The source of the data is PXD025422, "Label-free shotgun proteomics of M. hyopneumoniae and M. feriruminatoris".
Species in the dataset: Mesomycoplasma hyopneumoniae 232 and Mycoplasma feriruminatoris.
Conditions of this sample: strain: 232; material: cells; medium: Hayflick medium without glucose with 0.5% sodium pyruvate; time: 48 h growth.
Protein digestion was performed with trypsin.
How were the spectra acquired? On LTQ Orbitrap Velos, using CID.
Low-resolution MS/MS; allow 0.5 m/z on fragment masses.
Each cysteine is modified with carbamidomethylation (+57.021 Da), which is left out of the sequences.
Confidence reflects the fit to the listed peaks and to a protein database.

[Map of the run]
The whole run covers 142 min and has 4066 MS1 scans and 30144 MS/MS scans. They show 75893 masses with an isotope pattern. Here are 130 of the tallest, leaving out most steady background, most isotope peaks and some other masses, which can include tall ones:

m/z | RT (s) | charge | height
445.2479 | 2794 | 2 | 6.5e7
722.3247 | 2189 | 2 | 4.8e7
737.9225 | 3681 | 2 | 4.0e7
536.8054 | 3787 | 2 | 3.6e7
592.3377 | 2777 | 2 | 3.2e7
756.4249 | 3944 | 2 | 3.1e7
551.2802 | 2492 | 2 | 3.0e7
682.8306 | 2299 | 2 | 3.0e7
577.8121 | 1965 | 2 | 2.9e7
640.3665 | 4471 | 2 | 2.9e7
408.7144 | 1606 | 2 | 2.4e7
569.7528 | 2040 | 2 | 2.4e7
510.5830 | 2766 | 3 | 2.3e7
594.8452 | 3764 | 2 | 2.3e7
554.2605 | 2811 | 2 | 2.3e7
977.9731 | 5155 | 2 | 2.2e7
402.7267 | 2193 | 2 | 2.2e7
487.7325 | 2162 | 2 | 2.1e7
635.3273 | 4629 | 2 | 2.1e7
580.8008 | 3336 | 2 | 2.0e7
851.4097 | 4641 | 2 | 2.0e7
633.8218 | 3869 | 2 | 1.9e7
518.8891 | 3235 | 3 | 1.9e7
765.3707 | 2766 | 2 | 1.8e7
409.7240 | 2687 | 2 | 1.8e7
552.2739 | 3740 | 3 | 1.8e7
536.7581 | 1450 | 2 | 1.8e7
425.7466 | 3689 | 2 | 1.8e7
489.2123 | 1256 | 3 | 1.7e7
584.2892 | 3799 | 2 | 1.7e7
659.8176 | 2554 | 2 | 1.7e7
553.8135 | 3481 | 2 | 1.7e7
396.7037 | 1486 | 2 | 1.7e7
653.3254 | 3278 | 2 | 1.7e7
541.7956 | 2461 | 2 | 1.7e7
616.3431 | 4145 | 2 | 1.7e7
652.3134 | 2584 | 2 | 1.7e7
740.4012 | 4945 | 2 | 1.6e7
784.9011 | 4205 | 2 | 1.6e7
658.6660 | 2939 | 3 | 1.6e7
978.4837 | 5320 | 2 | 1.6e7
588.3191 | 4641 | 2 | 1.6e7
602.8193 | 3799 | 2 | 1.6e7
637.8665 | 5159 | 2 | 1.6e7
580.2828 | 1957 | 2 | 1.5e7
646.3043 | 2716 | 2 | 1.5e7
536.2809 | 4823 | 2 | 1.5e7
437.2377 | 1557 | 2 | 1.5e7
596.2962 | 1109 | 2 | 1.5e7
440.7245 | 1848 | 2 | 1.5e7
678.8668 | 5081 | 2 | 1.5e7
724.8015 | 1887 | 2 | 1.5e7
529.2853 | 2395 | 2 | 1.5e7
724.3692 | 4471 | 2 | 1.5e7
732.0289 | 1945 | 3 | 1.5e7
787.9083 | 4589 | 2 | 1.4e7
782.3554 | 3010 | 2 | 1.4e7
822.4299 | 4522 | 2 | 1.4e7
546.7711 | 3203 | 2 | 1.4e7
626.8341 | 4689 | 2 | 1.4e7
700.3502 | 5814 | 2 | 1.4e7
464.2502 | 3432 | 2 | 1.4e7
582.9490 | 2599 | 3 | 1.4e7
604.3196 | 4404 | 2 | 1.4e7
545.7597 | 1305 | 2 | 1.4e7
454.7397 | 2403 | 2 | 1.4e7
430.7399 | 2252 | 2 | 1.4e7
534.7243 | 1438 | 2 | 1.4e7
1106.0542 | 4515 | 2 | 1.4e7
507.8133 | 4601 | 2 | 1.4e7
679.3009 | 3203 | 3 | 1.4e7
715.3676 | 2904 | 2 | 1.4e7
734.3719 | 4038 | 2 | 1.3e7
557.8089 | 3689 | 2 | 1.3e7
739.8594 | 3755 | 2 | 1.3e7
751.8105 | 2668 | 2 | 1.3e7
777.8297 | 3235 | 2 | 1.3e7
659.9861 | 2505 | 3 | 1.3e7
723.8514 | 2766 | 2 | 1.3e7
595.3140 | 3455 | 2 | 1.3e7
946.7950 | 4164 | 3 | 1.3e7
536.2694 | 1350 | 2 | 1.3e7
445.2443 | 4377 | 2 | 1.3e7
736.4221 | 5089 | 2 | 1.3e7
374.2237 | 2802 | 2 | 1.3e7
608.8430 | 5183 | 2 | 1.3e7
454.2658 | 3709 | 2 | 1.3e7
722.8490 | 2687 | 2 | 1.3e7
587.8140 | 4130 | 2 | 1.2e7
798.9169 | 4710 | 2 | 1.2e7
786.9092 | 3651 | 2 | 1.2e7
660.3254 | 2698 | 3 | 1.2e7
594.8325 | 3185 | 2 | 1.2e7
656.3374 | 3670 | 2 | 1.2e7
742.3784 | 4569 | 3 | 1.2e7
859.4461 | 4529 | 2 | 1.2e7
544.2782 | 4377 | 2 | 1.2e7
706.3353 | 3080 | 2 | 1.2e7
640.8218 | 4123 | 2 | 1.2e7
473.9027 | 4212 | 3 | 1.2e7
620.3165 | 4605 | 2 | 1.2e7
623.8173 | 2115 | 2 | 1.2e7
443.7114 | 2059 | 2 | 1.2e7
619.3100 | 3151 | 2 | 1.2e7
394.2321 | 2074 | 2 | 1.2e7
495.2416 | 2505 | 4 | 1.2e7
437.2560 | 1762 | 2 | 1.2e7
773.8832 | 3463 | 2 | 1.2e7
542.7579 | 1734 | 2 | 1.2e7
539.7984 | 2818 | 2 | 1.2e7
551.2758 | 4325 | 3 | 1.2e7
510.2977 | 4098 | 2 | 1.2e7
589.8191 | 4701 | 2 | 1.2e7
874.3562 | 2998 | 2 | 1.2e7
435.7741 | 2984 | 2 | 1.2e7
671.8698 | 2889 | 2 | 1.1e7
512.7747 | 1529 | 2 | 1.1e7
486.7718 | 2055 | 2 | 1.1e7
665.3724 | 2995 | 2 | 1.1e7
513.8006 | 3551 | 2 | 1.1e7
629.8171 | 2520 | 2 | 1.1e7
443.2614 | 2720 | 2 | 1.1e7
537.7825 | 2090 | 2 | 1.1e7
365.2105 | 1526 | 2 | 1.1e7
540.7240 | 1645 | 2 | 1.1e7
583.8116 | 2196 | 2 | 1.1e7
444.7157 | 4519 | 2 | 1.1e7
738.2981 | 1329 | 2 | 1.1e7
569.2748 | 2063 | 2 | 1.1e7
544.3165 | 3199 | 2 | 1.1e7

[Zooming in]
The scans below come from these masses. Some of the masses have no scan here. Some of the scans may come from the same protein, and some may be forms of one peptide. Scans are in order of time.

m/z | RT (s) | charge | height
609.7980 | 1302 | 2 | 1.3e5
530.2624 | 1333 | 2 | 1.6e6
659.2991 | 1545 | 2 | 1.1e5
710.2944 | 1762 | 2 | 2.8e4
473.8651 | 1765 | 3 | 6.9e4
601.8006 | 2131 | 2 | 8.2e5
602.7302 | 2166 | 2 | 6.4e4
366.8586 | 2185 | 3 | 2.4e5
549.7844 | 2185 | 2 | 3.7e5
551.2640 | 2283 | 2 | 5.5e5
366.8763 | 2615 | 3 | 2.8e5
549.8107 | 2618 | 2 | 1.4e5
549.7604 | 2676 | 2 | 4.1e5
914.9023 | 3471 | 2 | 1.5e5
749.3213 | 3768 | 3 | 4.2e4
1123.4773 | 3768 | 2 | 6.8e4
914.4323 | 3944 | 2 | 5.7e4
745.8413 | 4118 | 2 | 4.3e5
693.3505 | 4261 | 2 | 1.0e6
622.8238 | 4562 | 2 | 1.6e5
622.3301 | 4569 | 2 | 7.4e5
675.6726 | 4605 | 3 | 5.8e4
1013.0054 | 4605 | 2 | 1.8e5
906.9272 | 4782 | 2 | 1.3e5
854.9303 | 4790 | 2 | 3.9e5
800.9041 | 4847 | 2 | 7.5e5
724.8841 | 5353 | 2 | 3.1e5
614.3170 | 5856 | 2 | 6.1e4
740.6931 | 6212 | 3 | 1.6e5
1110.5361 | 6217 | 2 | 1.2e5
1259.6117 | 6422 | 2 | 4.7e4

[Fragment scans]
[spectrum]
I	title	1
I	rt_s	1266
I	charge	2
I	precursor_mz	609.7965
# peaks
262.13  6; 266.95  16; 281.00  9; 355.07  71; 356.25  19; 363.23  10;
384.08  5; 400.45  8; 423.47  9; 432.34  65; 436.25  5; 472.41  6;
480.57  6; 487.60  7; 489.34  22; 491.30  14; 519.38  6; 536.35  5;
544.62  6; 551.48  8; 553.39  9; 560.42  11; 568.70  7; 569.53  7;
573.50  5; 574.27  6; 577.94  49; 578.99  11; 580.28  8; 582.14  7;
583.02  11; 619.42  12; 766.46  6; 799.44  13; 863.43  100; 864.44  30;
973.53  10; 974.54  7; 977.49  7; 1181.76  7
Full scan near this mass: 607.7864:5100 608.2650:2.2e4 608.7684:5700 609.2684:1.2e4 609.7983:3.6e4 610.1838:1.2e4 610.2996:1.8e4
Ions assigned:
y2: 262.13
y3: 363.23
y4: 491.30
y5: 619.42
y6: 766.46
y7: 863.43
y7(2+): 432.34
y8: 977.49
y8(2+): 489.34
y10(2+): 553.39
b4: 356.25
y7-H2O(2+): 423.47
b5-NH3: 436.25
y7 M+1: 864.44
Plausible peptides: {"IGANPM(ox)QQTSR": 0.99}
Protein: Membrane lipoprotein (mhp640, Q5ZZR7, Mesomycoplasma hyopneumoniae)

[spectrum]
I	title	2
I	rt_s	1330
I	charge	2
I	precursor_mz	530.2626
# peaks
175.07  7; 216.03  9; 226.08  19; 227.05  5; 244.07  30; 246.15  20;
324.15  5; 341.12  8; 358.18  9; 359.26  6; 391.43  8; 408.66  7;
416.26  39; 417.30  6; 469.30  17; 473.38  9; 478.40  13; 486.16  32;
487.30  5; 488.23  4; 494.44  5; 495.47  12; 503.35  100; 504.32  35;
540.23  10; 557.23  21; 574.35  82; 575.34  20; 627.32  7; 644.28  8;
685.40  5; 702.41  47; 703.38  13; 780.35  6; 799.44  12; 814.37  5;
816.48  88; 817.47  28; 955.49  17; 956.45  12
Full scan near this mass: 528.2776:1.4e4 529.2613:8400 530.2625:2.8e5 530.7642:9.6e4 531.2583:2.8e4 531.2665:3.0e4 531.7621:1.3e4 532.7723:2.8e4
Ions assigned:
y1: 175.07
y2: 246.15
y3: 359.26
y4: 416.26
y5: 503.35
y6: 574.35
y7: 702.41
y8: 816.48
y8(2+): 408.66
y9(2+): 473.38
b2: 244.07
b3: 358.18
b4: 486.16
b5: 557.23
b6: 644.28
b8: 814.37
y7-NH3: 685.40
y8-NH3: 799.44
b2-H2O: 226.08
b3-NH3: 341.12
b4-NH3: 469.30
b5-NH3: 540.23
b6-NH3: 627.32
a2: 216.03
y4 M+1: 417.30
b4 M+1: 487.30
y5 M+1: 504.32
y6 M+1: 575.34
y7 M+1: 703.38
y8 M+1: 817.47
Plausible peptides: {"NENQASGLAR": 0.99}
Protein: Membrane lipoprotein (mhp640, Q5ZZR7, Mesomycoplasma hyopneumoniae)

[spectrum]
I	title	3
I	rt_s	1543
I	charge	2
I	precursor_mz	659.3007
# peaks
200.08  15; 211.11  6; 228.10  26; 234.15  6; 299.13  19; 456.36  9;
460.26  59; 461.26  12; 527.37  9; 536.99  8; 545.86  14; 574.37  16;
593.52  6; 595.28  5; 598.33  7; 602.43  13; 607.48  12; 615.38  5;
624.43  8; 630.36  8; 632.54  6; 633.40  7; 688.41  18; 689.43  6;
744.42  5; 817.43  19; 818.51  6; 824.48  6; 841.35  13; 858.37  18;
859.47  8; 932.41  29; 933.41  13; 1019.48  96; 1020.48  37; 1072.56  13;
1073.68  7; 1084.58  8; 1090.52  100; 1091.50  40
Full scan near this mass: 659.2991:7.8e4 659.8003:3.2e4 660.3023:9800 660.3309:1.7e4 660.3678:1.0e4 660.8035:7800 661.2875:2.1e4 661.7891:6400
Ions assigned:
y2: 234.15
y4: 460.26
y5: 574.37
y6: 688.41
y7: 817.43
y8: 932.41
y9: 1019.48
y10: 1090.52
y10(2+): 545.86
y11(2+): 602.43
b2: 228.10
b3: 299.13
b6: 630.36
b7: 744.42
b8: 858.37
b10: 1084.58
y10-H2O: 1072.56
y10-H2O(2+): 536.99
y11-H2O(2+): 593.52
b2-NH3: 211.11
b8-NH3: 841.35
a2: 200.08
y4 M+1: 461.26
y6 M+1: 689.43
y7 M+1: 818.51
b8 M+1: 859.47
y8 M+1: 933.41
y9 M+1: 1020.48
y10-H2O M+1: 1073.68
y10 M+1: 1091.50
Plausible peptides: {"NLASDENNPESK": 0.99}
Protein: Membrane lipoprotein (mhp640, Q5ZZR7, Mesomycoplasma hyopneumoniae)

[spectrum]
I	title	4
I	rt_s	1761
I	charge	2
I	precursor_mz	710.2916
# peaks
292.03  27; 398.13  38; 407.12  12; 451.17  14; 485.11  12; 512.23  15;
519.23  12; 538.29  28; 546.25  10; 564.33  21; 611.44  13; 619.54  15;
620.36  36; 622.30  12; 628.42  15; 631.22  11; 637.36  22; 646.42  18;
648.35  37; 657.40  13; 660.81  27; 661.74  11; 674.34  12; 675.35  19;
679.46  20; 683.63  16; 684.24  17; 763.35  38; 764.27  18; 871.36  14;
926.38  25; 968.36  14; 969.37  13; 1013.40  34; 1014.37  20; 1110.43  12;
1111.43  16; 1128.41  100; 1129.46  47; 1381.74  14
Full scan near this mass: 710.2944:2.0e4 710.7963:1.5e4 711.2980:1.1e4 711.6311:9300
Ions assigned:
y4: 485.11
y5: 648.35
y6: 763.35
y7: 926.38
y8: 1013.40
y9: 1128.41
b2: 292.03
b3: 407.12
b10(2+): 637.36
y5-NH3: 631.22
y9-H2O: 1110.43
y9-NH3: 1111.43
y6 M+1: 764.27
y8 M+1: 1014.37
y9 M+1: 1129.46
Plausible peptides: {"YQDSYDYNHSK": 0.99}
Protein: Membrane lipoprotein (mhp640, Q5ZZR7, Mesomycoplasma hyopneumoniae)

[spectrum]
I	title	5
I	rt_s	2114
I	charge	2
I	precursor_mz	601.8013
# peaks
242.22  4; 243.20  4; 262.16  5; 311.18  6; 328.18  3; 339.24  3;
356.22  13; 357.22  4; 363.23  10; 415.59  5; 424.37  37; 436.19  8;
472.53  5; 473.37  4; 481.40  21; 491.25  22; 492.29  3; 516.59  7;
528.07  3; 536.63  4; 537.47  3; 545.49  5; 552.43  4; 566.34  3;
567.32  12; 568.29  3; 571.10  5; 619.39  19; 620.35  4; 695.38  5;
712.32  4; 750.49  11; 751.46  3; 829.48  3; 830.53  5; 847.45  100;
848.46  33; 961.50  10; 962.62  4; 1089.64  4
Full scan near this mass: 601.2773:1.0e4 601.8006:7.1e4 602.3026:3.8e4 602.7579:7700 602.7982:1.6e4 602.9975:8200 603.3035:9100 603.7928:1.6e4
Compared with scan 1, this peptide measures about 15.99 Da lighter. Recurring here: scan 1's b4, y2, y3, y4 and y5. Moved by the same mass, divided by the ion's charge: that scan's y6 to 750.49, y7 to 847.45, y7(2+) to 424.37, y8 to 961.50, y8(2+) to 481.40.
Ions assigned:
y2: 262.16
y3: 363.23
y4: 491.25
y5: 619.39
y6: 750.49
y7: 847.45
y7(2+): 424.37
y8: 961.50
y8(2+): 481.40
y10: 1089.64
y10(2+): 545.49
b3: 242.22
b4: 356.22
b7: 712.32
y7-H2O: 829.48
b4-NH3: 339.24
b5-NH3: 436.19
b6-H2O: 566.34
b6-NH3: 567.32
b7-NH3: 695.38
a4: 328.18
b4 M+1: 357.22
y4 M+1: 492.29
b6-NH3 M+1: 568.29
y5 M+1: 620.35
y6 M+1: 751.46
y7 M+1: 848.46
y8 M+1: 962.62
Plausible peptides: {"IGANPMQQTSR": 0.99}
Protein: Membrane lipoprotein (mhp640, Q5ZZR7, Mesomycoplasma hyopneumoniae)

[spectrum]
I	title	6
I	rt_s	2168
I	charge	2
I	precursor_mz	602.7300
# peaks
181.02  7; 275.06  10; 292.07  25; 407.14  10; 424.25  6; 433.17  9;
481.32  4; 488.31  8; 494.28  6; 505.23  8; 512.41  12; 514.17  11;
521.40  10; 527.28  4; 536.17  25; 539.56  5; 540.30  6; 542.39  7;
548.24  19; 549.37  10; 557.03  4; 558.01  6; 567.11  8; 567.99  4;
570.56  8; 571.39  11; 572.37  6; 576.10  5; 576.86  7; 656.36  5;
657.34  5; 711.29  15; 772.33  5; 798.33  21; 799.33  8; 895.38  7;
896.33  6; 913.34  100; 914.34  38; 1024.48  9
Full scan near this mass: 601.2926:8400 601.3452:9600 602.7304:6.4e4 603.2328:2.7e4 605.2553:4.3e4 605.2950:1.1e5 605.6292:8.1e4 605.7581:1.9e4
Compared with scan 4, this peptide measures about 215.12 Da lighter. Recurring here: scan 4's b2 and b3. Shifted by that mass: that scan's y5 to 433.17 (y3 here), y6 to 548.24 (y4 here), y7 to 711.29 (y5 here), y8 to 798.33 (y6 here), y9 to 913.34 (y7 here).
Ions assigned:
y3: 433.17
y4: 548.24
y5: 711.29
y6: 798.33
y7: 913.34
y8(2+): 521.40
b2: 292.07
b3: 407.14
b4: 494.28
b6: 772.33
y7-H2O: 895.38
y8-H2O(2+): 512.41
b2-NH3: 275.06
y6 M+1: 799.33
y7 M+1: 914.34
Plausible peptides: {"YQDSYDYNH": 0.99}
Protein: Membrane lipoprotein (mhp640, Q5ZZR7, Mesomycoplasma hyopneumoniae)

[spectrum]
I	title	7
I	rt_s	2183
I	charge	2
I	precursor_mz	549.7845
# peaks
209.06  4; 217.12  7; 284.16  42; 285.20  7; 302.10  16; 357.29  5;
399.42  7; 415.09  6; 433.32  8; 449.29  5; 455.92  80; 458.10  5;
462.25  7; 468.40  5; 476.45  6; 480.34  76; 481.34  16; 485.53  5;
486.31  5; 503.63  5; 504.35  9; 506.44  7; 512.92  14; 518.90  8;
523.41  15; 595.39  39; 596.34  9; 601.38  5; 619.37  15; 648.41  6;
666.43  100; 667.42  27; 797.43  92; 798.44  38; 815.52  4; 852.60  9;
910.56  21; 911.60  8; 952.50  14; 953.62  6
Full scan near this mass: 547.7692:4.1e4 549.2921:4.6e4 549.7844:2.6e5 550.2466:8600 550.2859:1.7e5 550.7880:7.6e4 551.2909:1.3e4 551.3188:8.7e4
Ions assigned:
y2: 284.16
y4: 480.34
y5: 595.39
y6: 666.43
y7: 797.43
y7(2+): 399.42
y8: 910.56
y8(2+): 455.92
y9(2+): 506.44
b3: 302.10
b4: 433.32
b5: 504.35
b6: 619.37
b8: 815.52
b9: 952.50
y4-H2O: 462.25
y6-H2O: 648.41
b6-H2O: 601.38
y4 M+1: 481.34
y5 M+1: 596.34
y6 M+1: 667.42
y7 M+1: 798.44
y8 M+1: 911.60
b9 M+1: 953.62
Plausible peptides: {"STIMADPVHK": 0.99}
Protein: Membrane lipoprotein (mhp640, Q5ZZR7, Mesomycoplasma hyopneumoniae)

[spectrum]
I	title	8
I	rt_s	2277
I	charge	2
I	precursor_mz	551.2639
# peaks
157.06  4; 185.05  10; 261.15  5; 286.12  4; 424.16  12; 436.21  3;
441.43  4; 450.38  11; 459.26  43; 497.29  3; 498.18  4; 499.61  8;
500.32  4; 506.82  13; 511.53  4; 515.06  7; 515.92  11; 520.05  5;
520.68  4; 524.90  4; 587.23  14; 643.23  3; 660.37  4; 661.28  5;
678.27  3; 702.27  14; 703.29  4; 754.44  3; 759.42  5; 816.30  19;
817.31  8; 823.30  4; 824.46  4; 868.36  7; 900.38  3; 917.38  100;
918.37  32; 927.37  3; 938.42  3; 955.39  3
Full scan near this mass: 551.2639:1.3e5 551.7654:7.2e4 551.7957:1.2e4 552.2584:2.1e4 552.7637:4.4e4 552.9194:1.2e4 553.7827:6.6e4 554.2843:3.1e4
Ions assigned:
y2: 261.15
y3: 424.16
y4: 587.23
y5: 702.27
y6: 816.30
y7: 917.38
y7(2+): 459.26
y8(2+): 515.92
b2: 185.05
b3: 286.12
b5: 515.06
b6: 678.27
b8: 955.39
y7-NH3: 900.38
y7-H2O(2+): 450.38
y8-H2O(2+): 506.82
b5-H2O: 497.29
b5-NH3: 498.18
b6-H2O: 660.37
b6-NH3: 661.28
b7-H2O: 823.30
b8-NH3: 938.42
a2: 157.06
a8: 927.37
y5 M+1: 703.29
y6 M+1: 817.31
y7 M+1: 918.37
Plausible peptides: {"AITNDYYNK": 0.99}
Protein: Membrane lipoprotein (mhp640, Q5ZZR7, Mesomycoplasma hyopneumoniae)

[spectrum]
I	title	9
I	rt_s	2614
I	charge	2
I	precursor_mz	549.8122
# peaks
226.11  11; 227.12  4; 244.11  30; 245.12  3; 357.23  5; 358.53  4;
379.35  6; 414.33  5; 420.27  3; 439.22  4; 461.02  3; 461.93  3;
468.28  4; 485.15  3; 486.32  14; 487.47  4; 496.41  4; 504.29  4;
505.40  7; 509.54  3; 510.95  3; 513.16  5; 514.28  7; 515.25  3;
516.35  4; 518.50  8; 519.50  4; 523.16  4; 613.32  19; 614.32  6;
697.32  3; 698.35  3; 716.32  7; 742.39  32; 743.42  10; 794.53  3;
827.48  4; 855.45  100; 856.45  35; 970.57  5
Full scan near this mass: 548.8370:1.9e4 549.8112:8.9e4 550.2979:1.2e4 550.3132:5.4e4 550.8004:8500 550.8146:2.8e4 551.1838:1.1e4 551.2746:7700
Ions assigned:
y2: 244.11
y3: 357.23
y4: 486.32
y6(2+): 379.35
b5: 613.32
b6: 742.39
b7: 855.45
y2-H2O: 226.11
y4-H2O: 468.28
a7: 827.48
y4 M+1: 487.47
b5 M+1: 614.32
b6 M+1: 743.42
b7 M+1: 856.45
Plausible peptides: {"LLDRDEIPK": 0.95}
Protein: Membrane lipoprotein (mhp640, Q5ZZR7, Mesomycoplasma hyopneumoniae)

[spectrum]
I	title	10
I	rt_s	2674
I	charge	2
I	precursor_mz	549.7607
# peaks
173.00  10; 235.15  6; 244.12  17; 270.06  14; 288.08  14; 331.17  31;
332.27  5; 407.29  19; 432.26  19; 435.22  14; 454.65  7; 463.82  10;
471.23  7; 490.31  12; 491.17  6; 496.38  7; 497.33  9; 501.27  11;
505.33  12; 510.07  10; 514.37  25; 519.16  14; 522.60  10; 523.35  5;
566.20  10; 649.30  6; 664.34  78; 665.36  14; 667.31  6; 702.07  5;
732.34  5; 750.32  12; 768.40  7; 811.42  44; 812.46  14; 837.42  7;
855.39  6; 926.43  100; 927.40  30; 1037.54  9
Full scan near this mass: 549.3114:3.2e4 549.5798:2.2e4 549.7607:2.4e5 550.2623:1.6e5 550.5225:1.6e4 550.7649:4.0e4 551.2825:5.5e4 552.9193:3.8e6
Ions assigned:
y2: 244.12
y3: 331.17
y4: 432.26
y6: 664.34
y7: 811.42
y8: 926.43
y8(2+): 463.82
y9(2+): 514.37
b2: 173.00
b3: 288.08
b4: 435.22
b5: 566.20
b6: 667.31
b7: 768.40
b8: 855.39
y8-H2O(2+): 454.65
y9-H2O(2+): 505.33
b3-H2O: 270.06
b6-H2O: 649.30
b7-H2O: 750.32
b8-H2O: 837.42
y6 M+1: 665.36
y7 M+1: 812.46
y8 M+1: 927.40
Plausible peptides: {"ATDFMTTSPK": 0.99}
Protein: Membrane lipoprotein (mhp640, Q5ZZR7, Mesomycoplasma hyopneumoniae)

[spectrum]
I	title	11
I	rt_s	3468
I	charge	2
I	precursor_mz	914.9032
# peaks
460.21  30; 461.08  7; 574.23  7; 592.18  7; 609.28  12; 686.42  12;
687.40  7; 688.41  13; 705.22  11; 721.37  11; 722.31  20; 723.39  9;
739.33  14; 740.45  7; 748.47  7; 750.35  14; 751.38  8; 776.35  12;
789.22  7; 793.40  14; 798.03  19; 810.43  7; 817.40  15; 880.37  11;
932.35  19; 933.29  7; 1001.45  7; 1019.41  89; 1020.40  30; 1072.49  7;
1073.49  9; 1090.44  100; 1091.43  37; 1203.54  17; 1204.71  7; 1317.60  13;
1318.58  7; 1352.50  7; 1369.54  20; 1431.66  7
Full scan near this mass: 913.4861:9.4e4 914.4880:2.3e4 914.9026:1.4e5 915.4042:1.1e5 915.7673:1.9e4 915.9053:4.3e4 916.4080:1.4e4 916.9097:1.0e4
Against scan 3, this peptide measures about 511.20 Da heavier. The peaks in common include that scan's y4, y5, y6, y7, y8, y9 and y10. Moved by the same mass: that scan's b2 to 739.33 (b6 here), b3 to 810.43 (b7 here), b8 to 1369.54 (b12 here).
Ions assigned:
y4: 460.21
y5: 574.23
y6: 688.41
y7: 817.40
y8: 932.35
y9: 1019.41
y10: 1090.44
y11: 1203.54
y12: 1317.60
y13: 1431.66
y14(2+): 798.03
b6: 739.33
b7: 810.43
b12: 1369.54
y9-H2O: 1001.45
y10-H2O: 1072.49
y10-NH3: 1073.49
b5-NH3: 609.28
b6-H2O: 721.37
b6-NH3: 722.31
b7-NH3: 793.40
b8-NH3: 880.37
b12-NH3: 1352.50
y4 M+1: 461.08
b6-NH3 M+1: 723.39
b6 M+1: 740.45
y8 M+1: 933.29
y9 M+1: 1020.40
y10 M+1: 1091.43
y11 M+1: 1204.71
y12 M+1: 1318.58
Plausible peptides: {"SFYNNLASDENNPESK": 0.99}
Protein: Membrane lipoprotein (mhp640, Q5ZZR7, Mesomycoplasma hyopneumoniae)

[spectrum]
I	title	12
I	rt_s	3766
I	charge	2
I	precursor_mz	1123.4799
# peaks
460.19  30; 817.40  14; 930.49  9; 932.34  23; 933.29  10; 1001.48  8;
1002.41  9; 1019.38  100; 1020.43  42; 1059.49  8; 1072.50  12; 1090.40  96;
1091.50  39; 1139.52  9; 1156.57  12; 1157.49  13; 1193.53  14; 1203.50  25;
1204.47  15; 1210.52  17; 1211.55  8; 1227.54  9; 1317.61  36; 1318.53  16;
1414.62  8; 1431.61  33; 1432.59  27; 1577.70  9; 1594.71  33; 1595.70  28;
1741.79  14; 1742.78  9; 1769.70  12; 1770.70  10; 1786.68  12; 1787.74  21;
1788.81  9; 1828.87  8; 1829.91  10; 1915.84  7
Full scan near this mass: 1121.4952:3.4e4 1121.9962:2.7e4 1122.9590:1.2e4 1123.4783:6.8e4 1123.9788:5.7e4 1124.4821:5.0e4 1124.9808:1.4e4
Relative to scan 11, this peptide measures about 417.15 Da heavier. Shared peaks include that scan's y4, y7, y8, y9, y10, y11, y12 and y13. Shifted by that mass: that scan's b6 to 1156.57 (b10 here), b7 to 1227.54 (b11 here), b12 to 1786.68 (b16 here).
Ions assigned:
y4: 460.19
y7: 817.40
y8: 932.34
y9: 1019.38
y10: 1090.40
y11: 1203.50
y12: 1317.61
y13: 1431.61
y14: 1594.71
y15: 1741.79
y16: 1828.87
y17: 1915.84
b10: 1156.57
b11: 1227.54
b16: 1786.68
y9-H2O: 1001.48
y9-NH3: 1002.41
y10-H2O: 1072.50
y13-NH3: 1414.62
y14-NH3: 1577.70
b10-NH3: 1139.52
b11-NH3: 1210.52
b16-NH3: 1769.70
y8 M+1: 933.29
y9 M+1: 1020.43
y10 M+1: 1091.50
y11 M+1: 1204.47
b11-NH3 M+1: 1211.55
y12 M+1: 1318.53
y13 M+1: 1432.59
y14 M+1: 1595.70
y15 M+1: 1742.78
b16-NH3 M+1: 1770.70
y16 M+1: 1829.91
Plausible peptides: {"NSESSFYNNLASDENNPESK": 0.99}
Protein: Membrane lipoprotein (mhp640, Q5ZZR7, Mesomycoplasma hyopneumoniae)

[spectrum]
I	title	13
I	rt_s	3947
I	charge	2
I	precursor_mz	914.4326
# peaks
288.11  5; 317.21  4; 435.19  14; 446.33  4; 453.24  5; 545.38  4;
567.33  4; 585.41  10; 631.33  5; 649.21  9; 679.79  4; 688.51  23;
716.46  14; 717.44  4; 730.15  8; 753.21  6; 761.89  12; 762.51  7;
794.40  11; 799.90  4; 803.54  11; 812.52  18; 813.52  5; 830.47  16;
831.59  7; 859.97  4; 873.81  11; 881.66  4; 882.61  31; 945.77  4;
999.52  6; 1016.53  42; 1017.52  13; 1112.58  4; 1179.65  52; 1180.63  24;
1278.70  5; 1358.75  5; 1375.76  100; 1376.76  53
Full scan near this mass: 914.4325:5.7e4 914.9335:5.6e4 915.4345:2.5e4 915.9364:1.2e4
Ions assigned:
y3: 317.21
y4: 446.33
y5: 545.38
y7: 716.46
y8: 830.47
y10: 1016.53
y11: 1179.65
y12: 1278.70
y13: 1375.76
y13(2+): 688.51
y14(2+): 761.89
b4: 453.24
b6: 649.21
b10: 1112.58
y10-NH3: 999.52
y13-NH3: 1358.75
y15-H2O(2+): 803.54
b3-H2O: 288.11
b4-H2O: 435.19
b6-H2O: 631.33
b7-H2O: 794.40
y7 M+1: 717.44
y8 M+1: 831.59
y10 M+1: 1017.52
y11 M+1: 1180.63
y13 M+1: 1376.76
Plausible peptides: {"GFTM(ox)PVYDANGNVEGLK": 0.99}
Protein: Membrane lipoprotein (mhp640, Q5ZZR7, Mesomycoplasma hyopneumoniae)

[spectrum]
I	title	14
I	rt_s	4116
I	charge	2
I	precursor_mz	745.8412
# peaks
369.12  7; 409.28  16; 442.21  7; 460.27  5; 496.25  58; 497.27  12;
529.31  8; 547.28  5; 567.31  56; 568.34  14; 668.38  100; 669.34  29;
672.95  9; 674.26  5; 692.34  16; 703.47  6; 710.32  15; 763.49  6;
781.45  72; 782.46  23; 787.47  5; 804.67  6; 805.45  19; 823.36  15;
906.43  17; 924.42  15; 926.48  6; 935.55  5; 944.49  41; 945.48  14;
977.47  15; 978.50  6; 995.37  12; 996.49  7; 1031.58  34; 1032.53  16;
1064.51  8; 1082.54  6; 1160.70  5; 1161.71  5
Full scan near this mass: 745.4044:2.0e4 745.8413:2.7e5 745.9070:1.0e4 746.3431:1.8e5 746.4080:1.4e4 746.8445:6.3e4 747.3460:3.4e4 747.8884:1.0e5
Ions assigned:
y3: 409.28
y4: 496.25
y5: 567.31
y6: 668.38
y7: 781.45
y8: 944.49
y9: 1031.58
y10: 1160.70
b5: 460.27
b6: 547.28
b7: 710.32
b8: 823.36
b9: 924.42
b10: 995.37
b11: 1082.54
y7-H2O: 763.49
y8-H2O: 926.48
y12-H2O(2+): 672.95
b5-H2O: 442.21
b6-H2O: 529.31
b7-H2O: 692.34
b8-H2O: 805.45
b9-H2O: 906.43
b10-H2O: 977.47
b11-H2O: 1064.51
y4 M+1: 497.27
y5 M+1: 568.34
y6 M+1: 669.34
y7 M+1: 782.46
y8 M+1: 945.48
b10-H2O M+1: 978.50
b10 M+1: 996.49
y9 M+1: 1032.53
Plausible peptides: {"GASDESYLTASFSR": 0.99}
Protein: Membrane lipoprotein (mhp640, Q5ZZR7, Mesomycoplasma hyopneumoniae)

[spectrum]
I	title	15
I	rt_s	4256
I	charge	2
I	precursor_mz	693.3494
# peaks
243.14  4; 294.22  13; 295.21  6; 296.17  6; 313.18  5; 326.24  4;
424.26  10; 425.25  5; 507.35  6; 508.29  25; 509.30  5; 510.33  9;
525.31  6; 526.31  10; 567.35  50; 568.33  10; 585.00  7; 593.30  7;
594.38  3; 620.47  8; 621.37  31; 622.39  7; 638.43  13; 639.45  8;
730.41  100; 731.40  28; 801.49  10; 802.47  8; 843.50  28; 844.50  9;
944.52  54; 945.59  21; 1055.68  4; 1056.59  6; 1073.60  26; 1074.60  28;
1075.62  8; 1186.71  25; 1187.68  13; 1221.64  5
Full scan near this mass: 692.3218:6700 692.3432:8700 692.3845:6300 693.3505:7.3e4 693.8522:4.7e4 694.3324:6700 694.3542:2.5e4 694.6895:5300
Ions assigned:
y2: 294.22
y4: 510.33
y5: 567.35
y6: 730.41
y7: 843.50
y8: 944.52
y9: 1073.60
y10: 1186.71
b3: 313.18
y9-H2O: 1055.68
y9-NH3: 1056.59
y10-H2O(2+): 585.00
b3-NH3: 296.17
b4-H2O: 424.26
b5-H2O: 525.31
b5-NH3: 526.31
b6-H2O: 638.43
b7-H2O: 801.49
b10-H2O: 1074.60
b11-H2O: 1221.64
y5 M+1: 568.33
y6 M+1: 731.40
y7 M+1: 844.50
y8 M+1: 945.59
b10-H2O M+1: 1075.62
y10 M+1: 1187.68
Plausible peptides: {"QALETIYGSEFK": 0.99}
Protein: Membrane lipoprotein (mhp640, Q5ZZR7, Mesomycoplasma hyopneumoniae)

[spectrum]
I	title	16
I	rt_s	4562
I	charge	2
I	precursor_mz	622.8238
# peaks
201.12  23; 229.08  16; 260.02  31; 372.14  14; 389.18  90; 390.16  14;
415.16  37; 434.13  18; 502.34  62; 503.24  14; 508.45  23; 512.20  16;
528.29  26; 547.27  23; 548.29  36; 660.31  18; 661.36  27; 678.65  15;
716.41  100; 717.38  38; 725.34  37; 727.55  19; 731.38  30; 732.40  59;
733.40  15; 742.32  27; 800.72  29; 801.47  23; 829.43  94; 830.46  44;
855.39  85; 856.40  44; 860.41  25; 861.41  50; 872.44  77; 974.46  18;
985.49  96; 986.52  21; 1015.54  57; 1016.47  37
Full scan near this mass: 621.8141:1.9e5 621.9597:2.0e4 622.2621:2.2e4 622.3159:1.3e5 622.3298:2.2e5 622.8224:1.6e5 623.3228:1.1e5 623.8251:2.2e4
Ions assigned:
y3: 390.16
y4: 503.24
y6: 717.38
y7: 830.46
y9: 1016.47
b2: 229.08
b4: 415.16
b5: 528.29
b7: 742.32
b8: 855.39
y3-H2O: 372.14
a2: 201.12
b8 M+1: 856.40
Plausible peptides: {"DLGELDVLN(deam)QK": 0.45, "DLGELDVLNQ(deam)K": 0.35, "DLGELDVLNQK via the M+1 peak": 0.15}
Protein: Membrane lipoprotein (mhp640, Q5ZZR7, Mesomycoplasma hyopneumoniae)

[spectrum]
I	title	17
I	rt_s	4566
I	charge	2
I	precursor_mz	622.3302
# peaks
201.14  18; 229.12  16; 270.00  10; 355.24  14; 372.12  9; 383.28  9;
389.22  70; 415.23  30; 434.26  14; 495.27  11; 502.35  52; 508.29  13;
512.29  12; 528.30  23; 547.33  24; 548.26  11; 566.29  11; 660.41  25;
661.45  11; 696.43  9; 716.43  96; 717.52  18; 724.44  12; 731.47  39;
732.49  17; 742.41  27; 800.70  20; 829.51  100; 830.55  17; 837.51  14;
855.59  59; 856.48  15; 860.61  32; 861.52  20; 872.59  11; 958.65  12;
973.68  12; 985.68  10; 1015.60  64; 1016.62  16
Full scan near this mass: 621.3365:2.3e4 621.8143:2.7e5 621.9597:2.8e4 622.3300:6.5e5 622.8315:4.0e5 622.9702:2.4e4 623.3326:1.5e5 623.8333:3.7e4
Ions assigned:
y3: 389.22
y4: 502.35
y6: 716.43
y7: 829.51
y8: 958.65
y9: 1015.60
y9(2+): 508.29
b2: 229.12
b4: 415.23
b5: 528.30
b7: 742.41
b8: 855.59
b7-H2O: 724.44
b8-H2O: 837.51
a2: 201.14
y6 M+1: 717.52
y7 M+1: 830.55
b8 M+1: 856.48
y9 M+1: 1016.62
Plausible peptides: {"DLGELDVLNQK": 0.99}
Protein: Membrane lipoprotein (mhp640, Q5ZZR7, Mesomycoplasma hyopneumoniae)

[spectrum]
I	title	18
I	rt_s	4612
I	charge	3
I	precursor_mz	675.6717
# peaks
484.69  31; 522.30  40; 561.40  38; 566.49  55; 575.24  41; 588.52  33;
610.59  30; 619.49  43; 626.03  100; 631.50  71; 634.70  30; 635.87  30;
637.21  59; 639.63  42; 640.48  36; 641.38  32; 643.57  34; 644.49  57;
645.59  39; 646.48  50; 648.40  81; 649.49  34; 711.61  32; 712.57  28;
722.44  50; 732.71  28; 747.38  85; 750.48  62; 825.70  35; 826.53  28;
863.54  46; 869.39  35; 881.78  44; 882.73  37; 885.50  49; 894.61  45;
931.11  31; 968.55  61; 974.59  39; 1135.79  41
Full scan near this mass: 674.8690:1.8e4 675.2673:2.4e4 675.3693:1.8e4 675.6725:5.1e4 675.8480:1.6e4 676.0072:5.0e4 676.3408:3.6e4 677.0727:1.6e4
Ions assigned:
y5: 561.40
y6: 648.40
y7: 747.38
y8: 894.61
b8: 869.39
b9: 968.55
b9(2+): 484.69
b10(2+): 566.49
b13(2+): 732.71
y6 M+1: 649.49
Plausible peptides: {"NQNNELVGVYFVSNQTAK": 0.90}
Protein: Membrane lipoprotein (mhp640, Q5ZZR7, Mesomycoplasma hyopneumoniae)

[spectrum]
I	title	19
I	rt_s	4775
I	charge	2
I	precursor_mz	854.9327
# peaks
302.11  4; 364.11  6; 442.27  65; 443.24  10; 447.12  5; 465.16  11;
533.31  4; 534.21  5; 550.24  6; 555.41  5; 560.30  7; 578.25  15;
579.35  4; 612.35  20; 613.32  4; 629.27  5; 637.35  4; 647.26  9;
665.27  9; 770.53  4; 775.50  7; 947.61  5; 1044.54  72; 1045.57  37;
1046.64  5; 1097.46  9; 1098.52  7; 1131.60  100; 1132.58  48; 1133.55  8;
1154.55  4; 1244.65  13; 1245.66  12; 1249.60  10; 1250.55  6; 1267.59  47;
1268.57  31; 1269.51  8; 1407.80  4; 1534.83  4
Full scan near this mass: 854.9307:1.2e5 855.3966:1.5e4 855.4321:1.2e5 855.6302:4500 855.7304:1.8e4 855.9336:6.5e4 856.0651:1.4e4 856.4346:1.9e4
Ions assigned:
y4: 442.27
y5: 555.41
y6: 612.35
y7: 775.50
y9: 947.61
y10: 1044.54
y11: 1131.60
y12: 1244.65
y13: 1407.80
b3: 302.11
b4: 465.16
b5: 578.25
b6: 665.27
b10: 1097.46
b11: 1154.55
b12: 1267.59
b15: 1534.83
b4-H2O: 447.12
b5-H2O: 560.30
b6-H2O: 647.26
b12-H2O: 1249.60
a5: 550.24
a6: 637.35
y4 M+1: 443.24
b5 M+1: 579.35
y6 M+1: 613.32
y10 M+1: 1045.57
b10 M+1: 1098.52
y11 M+1: 1132.58
y12 M+1: 1245.66
b12 M+1: 1268.57
Plausible peptides: {"TAEYISPDGYGIPGIR": 0.99}
Protein: Membrane lipoprotein (mhp640, Q5ZZR7, Mesomycoplasma hyopneumoniae)

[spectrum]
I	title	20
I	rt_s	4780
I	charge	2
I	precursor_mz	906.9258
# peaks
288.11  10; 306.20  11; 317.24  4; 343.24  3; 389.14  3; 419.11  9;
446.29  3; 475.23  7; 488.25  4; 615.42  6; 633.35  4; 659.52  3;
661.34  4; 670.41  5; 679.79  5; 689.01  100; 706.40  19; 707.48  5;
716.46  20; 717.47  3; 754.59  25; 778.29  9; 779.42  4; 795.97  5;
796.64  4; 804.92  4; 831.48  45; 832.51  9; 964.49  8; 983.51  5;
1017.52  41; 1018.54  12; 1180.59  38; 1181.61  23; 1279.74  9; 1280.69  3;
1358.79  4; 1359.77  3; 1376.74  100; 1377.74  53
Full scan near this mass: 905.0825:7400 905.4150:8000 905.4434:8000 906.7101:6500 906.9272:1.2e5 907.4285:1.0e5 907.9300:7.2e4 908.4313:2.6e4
Compared with scan 13, this peptide measures about 15.01 Da lighter. Recurring here: scan 13's y3, y4, y7 and y13(2+). Moved by the same mass, divided by the ion's charge: that scan's y14(2+) to 754.59.
Ions assigned:
y3: 317.24
y4: 446.29
y6: 659.52
y7: 716.46
y8: 831.48
y10: 1017.52
y11: 1180.59
y12: 1279.74
y13: 1376.74
y13(2+): 689.01
y14(2+): 754.59
y15(2+): 804.92
b3: 306.20
b6: 633.35
y13-H2O: 1358.79
y15-H2O(2+): 795.97
b3-H2O: 288.11
b4-H2O: 419.11
b6-H2O: 615.42
b7-H2O: 778.29
b9-H2O: 964.49
y7 M+1: 717.47
y8 M+1: 832.51
y10 M+1: 1018.54
y11 M+1: 1181.61
y12 M+1: 1280.69
y13 M+1: 1377.74
Plausible peptides: {"GFTMPVYDAN(deam)GNVEGLK": 0.95}
Protein: Membrane lipoprotein (mhp640, Q5ZZR7, Mesomycoplasma hyopneumoniae)

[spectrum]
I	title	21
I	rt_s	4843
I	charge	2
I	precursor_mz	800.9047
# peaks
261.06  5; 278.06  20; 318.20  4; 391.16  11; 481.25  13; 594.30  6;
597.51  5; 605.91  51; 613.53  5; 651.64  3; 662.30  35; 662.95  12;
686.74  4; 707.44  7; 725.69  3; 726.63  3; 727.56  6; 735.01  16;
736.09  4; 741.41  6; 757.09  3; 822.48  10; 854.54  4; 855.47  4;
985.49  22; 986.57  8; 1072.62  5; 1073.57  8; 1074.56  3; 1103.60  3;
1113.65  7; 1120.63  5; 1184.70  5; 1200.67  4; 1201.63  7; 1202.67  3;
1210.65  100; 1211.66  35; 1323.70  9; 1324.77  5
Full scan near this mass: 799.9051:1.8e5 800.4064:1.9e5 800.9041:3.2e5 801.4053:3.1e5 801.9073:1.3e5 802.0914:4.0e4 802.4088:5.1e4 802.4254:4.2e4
Ions assigned:
y4: 318.20
y5: 481.25
y6: 594.30
y7: 707.44
y8: 822.48
y9: 985.49
y10: 1113.65
y11: 1210.65
y11(2+): 605.91
y12: 1323.70
y12(2+): 662.30
b2: 278.06
b3: 391.16
b9: 1120.63
b2-NH3: 261.06
b9-NH3: 1103.60
y9 M+1: 986.57
y11 M+1: 1211.66
y12 M+1: 1324.77
Plausible peptides: {"YNLPQYDLIYGGGK": 0.99}
Protein: Membrane lipoprotein (mhp640, Q5ZZR7, Mesomycoplasma hyopneumoniae)

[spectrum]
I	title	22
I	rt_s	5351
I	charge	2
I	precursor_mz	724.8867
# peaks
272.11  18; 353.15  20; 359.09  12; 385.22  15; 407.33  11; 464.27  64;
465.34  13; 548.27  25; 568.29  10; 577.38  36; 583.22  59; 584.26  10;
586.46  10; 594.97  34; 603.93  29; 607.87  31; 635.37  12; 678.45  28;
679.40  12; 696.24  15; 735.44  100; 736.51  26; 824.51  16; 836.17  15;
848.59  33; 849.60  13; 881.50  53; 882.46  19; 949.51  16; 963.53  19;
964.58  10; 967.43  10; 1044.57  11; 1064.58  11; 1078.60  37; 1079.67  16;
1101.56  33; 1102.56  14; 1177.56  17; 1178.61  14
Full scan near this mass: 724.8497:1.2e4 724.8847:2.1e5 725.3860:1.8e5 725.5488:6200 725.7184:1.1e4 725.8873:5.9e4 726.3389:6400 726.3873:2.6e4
Ions assigned:
y2: 272.11
y3: 385.22
y4: 548.27
y6: 824.51
y7: 881.50
y8: 1044.57
y9: 1101.56
y10(2+): 607.87
b5: 568.29
b9: 1064.58
b10: 1177.56
y7 M+1: 882.46
y9 M+1: 1102.56
b10 M+1: 1178.61
Plausible peptides: {"AYLGYGLYYIPR": 0.90}
Protein: Membrane lipoprotein (mhp640, Q5ZZR7, Mesomycoplasma hyopneumoniae)

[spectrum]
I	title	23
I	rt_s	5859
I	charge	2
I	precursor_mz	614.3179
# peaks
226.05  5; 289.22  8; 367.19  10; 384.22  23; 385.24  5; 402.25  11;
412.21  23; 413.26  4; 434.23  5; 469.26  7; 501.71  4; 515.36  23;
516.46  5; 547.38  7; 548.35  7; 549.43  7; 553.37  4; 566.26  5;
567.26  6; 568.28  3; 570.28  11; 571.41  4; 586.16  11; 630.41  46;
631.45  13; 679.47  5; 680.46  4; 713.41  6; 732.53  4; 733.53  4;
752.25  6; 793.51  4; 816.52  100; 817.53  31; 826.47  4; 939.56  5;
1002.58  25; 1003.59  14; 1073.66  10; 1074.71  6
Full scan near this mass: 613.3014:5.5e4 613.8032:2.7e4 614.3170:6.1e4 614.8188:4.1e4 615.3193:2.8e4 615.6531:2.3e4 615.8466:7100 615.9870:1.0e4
Ions assigned:
y2: 289.22
y3: 402.25
y4: 515.36
y5: 630.41
y6: 816.52
y7: 1002.58
y8: 1073.66
y9(2+): 586.16
b3: 226.05
b4: 412.21
b6: 713.41
b7: 826.47
b8: 939.56
a4: 384.22
a5: 570.28
b4 M+1: 413.26
y4 M+1: 516.46
y5 M+1: 631.45
y6 M+1: 817.53
y7 M+1: 1003.59
y8 M+1: 1074.71
Plausible peptides: {"GPAWWDLINR": 0.99}
Protein: Membrane lipoprotein (mhp640, Q5ZZR7, Mesomycoplasma hyopneumoniae)

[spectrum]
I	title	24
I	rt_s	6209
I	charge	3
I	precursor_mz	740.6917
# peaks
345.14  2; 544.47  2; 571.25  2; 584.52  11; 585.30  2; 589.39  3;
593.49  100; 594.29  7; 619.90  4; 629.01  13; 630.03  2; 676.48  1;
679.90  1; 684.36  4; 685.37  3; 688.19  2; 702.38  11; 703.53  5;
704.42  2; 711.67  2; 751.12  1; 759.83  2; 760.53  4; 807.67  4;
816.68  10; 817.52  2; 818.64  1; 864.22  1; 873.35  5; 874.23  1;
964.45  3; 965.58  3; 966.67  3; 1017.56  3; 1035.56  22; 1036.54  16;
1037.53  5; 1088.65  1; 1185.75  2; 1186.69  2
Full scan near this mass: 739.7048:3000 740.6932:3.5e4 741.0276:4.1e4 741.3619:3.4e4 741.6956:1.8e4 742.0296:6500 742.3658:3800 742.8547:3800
Ions assigned:
y10: 1088.65
y11(2+): 593.49
y12(2+): 629.01
y14(2+): 759.83
y15(2+): 816.68
b5: 589.39
b8: 964.45
b9: 1035.56
y12-H2O(2+): 619.90
y15-H2O(2+): 807.67
b6-H2O: 684.36
b9-H2O: 1017.56
y11-H2O(2+) or y5-NH3: 584.52
b6 or y13(2+): 702.38
b9 M+1: 1036.54
Plausible peptides: {"GTMWILDFAPPTDSSQQPTK": 0.99}
Protein: Membrane lipoprotein (mhp640, Q5ZZR7, Mesomycoplasma hyopneumoniae)

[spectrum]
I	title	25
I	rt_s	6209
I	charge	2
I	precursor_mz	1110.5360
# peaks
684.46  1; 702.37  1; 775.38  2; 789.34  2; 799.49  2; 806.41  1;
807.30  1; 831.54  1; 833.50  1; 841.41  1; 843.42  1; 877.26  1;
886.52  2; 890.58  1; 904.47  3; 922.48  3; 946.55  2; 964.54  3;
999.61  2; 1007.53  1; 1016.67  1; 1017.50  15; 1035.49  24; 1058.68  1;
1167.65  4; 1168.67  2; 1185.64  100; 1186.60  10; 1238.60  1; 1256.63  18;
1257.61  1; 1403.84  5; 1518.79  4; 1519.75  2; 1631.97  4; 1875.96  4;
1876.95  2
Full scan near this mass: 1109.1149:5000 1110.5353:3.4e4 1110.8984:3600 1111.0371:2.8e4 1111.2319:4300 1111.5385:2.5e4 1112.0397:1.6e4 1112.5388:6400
Ions assigned:
y11: 1185.64
y12: 1256.63
y13: 1403.84
y14: 1518.79
y15: 1631.97
b8: 964.54
b9: 1035.49
b17: 1875.96
y11-H2O: 1167.65
b7-H2O: 799.49
b8-H2O: 946.55
b9-H2O: 1017.50
a7: 789.34
y11 M+1: 1186.60
y12 M+1: 1257.61
y14 M+1: 1519.75
b17 M+1: 1876.95
Plausible peptides: {"GTMWILDFAPPTDSSQQPTK": 0.90}
Protein: Membrane lipoprotein (mhp640, Q5ZZR7, Mesomycoplasma hyopneumoniae)

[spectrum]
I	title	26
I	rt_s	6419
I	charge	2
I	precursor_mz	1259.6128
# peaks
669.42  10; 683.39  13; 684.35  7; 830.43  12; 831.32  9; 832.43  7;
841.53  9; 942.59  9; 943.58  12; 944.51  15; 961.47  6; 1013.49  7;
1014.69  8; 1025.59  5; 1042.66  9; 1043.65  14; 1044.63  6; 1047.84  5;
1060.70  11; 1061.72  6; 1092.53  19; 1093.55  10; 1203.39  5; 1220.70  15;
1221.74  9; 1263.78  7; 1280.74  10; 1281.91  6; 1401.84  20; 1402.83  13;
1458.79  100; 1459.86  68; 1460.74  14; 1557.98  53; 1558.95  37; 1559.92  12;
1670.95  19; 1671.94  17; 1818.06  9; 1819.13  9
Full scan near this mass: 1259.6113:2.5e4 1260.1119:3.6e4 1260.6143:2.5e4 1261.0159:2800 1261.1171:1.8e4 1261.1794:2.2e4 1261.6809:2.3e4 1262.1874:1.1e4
Ions assigned:
y5: 669.42
y7: 841.53
y8: 942.59
y9: 1013.49
y12: 1401.84
y13: 1458.79
y14: 1557.98
y15: 1670.95
y16: 1818.06
b8: 961.47
b9: 1060.70
b11: 1280.74
y11-H2O: 1220.70
b6-H2O: 683.39
b7-H2O: 830.43
b8-H2O: 943.58
b8-NH3: 944.51
b9-H2O: 1042.66
b9-NH3: 1043.65
b11-NH3: 1263.78
b9-NH3 M+1: 1044.63
b9 M+1: 1061.72
y11-H2O M+1: 1221.74
b11 M+1: 1281.91
y12 M+1: 1402.83
y13 M+1: 1459.86
y14 M+1: 1558.95
y15 M+1: 1671.94
y16 M+1: 1819.13
Plausible peptides: {"ENTDQLFIVGYPQATGDFFLDK": 0.90}
Protein: Membrane lipoprotein (mhp640, Q5ZZR7, Mesomycoplasma hyopneumoniae)

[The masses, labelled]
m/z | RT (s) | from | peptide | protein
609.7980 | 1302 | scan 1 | IGANPM(ox)QQTSR | mhp640
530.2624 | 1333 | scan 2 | NENQASGLAR | mhp640
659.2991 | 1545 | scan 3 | NLASDENNPESK | mhp640
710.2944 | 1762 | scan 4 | YQDSYDYNHSK | mhp640
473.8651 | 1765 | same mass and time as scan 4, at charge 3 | YQDSYDYNHSK | mhp640
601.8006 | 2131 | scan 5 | IGANPMQQTSR | mhp640
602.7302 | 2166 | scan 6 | YQDSYDYNH | mhp640
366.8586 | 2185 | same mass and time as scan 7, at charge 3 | STIMADPVHK | mhp640
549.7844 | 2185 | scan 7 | STIMADPVHK | mhp640
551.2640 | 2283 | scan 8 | AITNDYYNK | mhp640
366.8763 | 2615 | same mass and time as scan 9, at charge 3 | LLDRDEIPK | mhp640
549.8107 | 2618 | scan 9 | LLDRDEIPK | mhp640
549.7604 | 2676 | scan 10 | ATDFMTTSPK | mhp640
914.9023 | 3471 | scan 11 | SFYNNLASDENNPESK | mhp640
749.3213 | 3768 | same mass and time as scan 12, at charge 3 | NSESSFYNNLASDENNPESK | mhp640
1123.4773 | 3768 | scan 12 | NSESSFYNNLASDENNPESK | mhp640
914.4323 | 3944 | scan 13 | GFTM(ox)PVYDANGNVEGLK | mhp640
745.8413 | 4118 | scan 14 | GASDESYLTASFSR | mhp640
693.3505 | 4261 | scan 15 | QALETIYGSEFK | mhp640
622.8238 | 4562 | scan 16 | DLGELDVLN(deam)QK (modification uncertain) | mhp640
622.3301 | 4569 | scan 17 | DLGELDVLNQK | mhp640
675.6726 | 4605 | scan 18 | NQNNELVGVYFVSNQTAK | mhp640
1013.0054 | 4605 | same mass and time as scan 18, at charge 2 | NQNNELVGVYFVSNQTAK | mhp640
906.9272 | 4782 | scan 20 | GFTMPVYDAN(deam)GNVEGLK | mhp640
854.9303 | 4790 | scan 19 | TAEYISPDGYGIPGIR | mhp640
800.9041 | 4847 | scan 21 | YNLPQYDLIYGGGK | mhp640
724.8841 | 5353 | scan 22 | AYLGYGLYYIPR | mhp640
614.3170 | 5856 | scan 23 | GPAWWDLINR | mhp640
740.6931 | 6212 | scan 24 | GTMWILDFAPPTDSSQQPTK | mhp640
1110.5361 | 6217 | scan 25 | GTMWILDFAPPTDSSQQPTK | mhp640
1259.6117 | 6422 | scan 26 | ENTDQLFIVGYPQATGDFFLDK | mhp640

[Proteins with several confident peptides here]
- Scans 1, 2, 3, 4, 5, 6, 7, 8, 9, 10, 11, 12, 13, 14, 15, 16, 17, 18, 19, 20, 21, 22, 23, 24, 25 and 26: 22 peptides of Membrane lipoprotein (mhp640, Q5ZZR7, Mesomycoplasma hyopneumoniae). These scans cover residues 262-307, 349-379, 419-432, 448-463, 468-477, 524-532, 564-596, 604-623, 666-675, 692-714, 729-746, 767-780 and 788-799 of its 822 residues.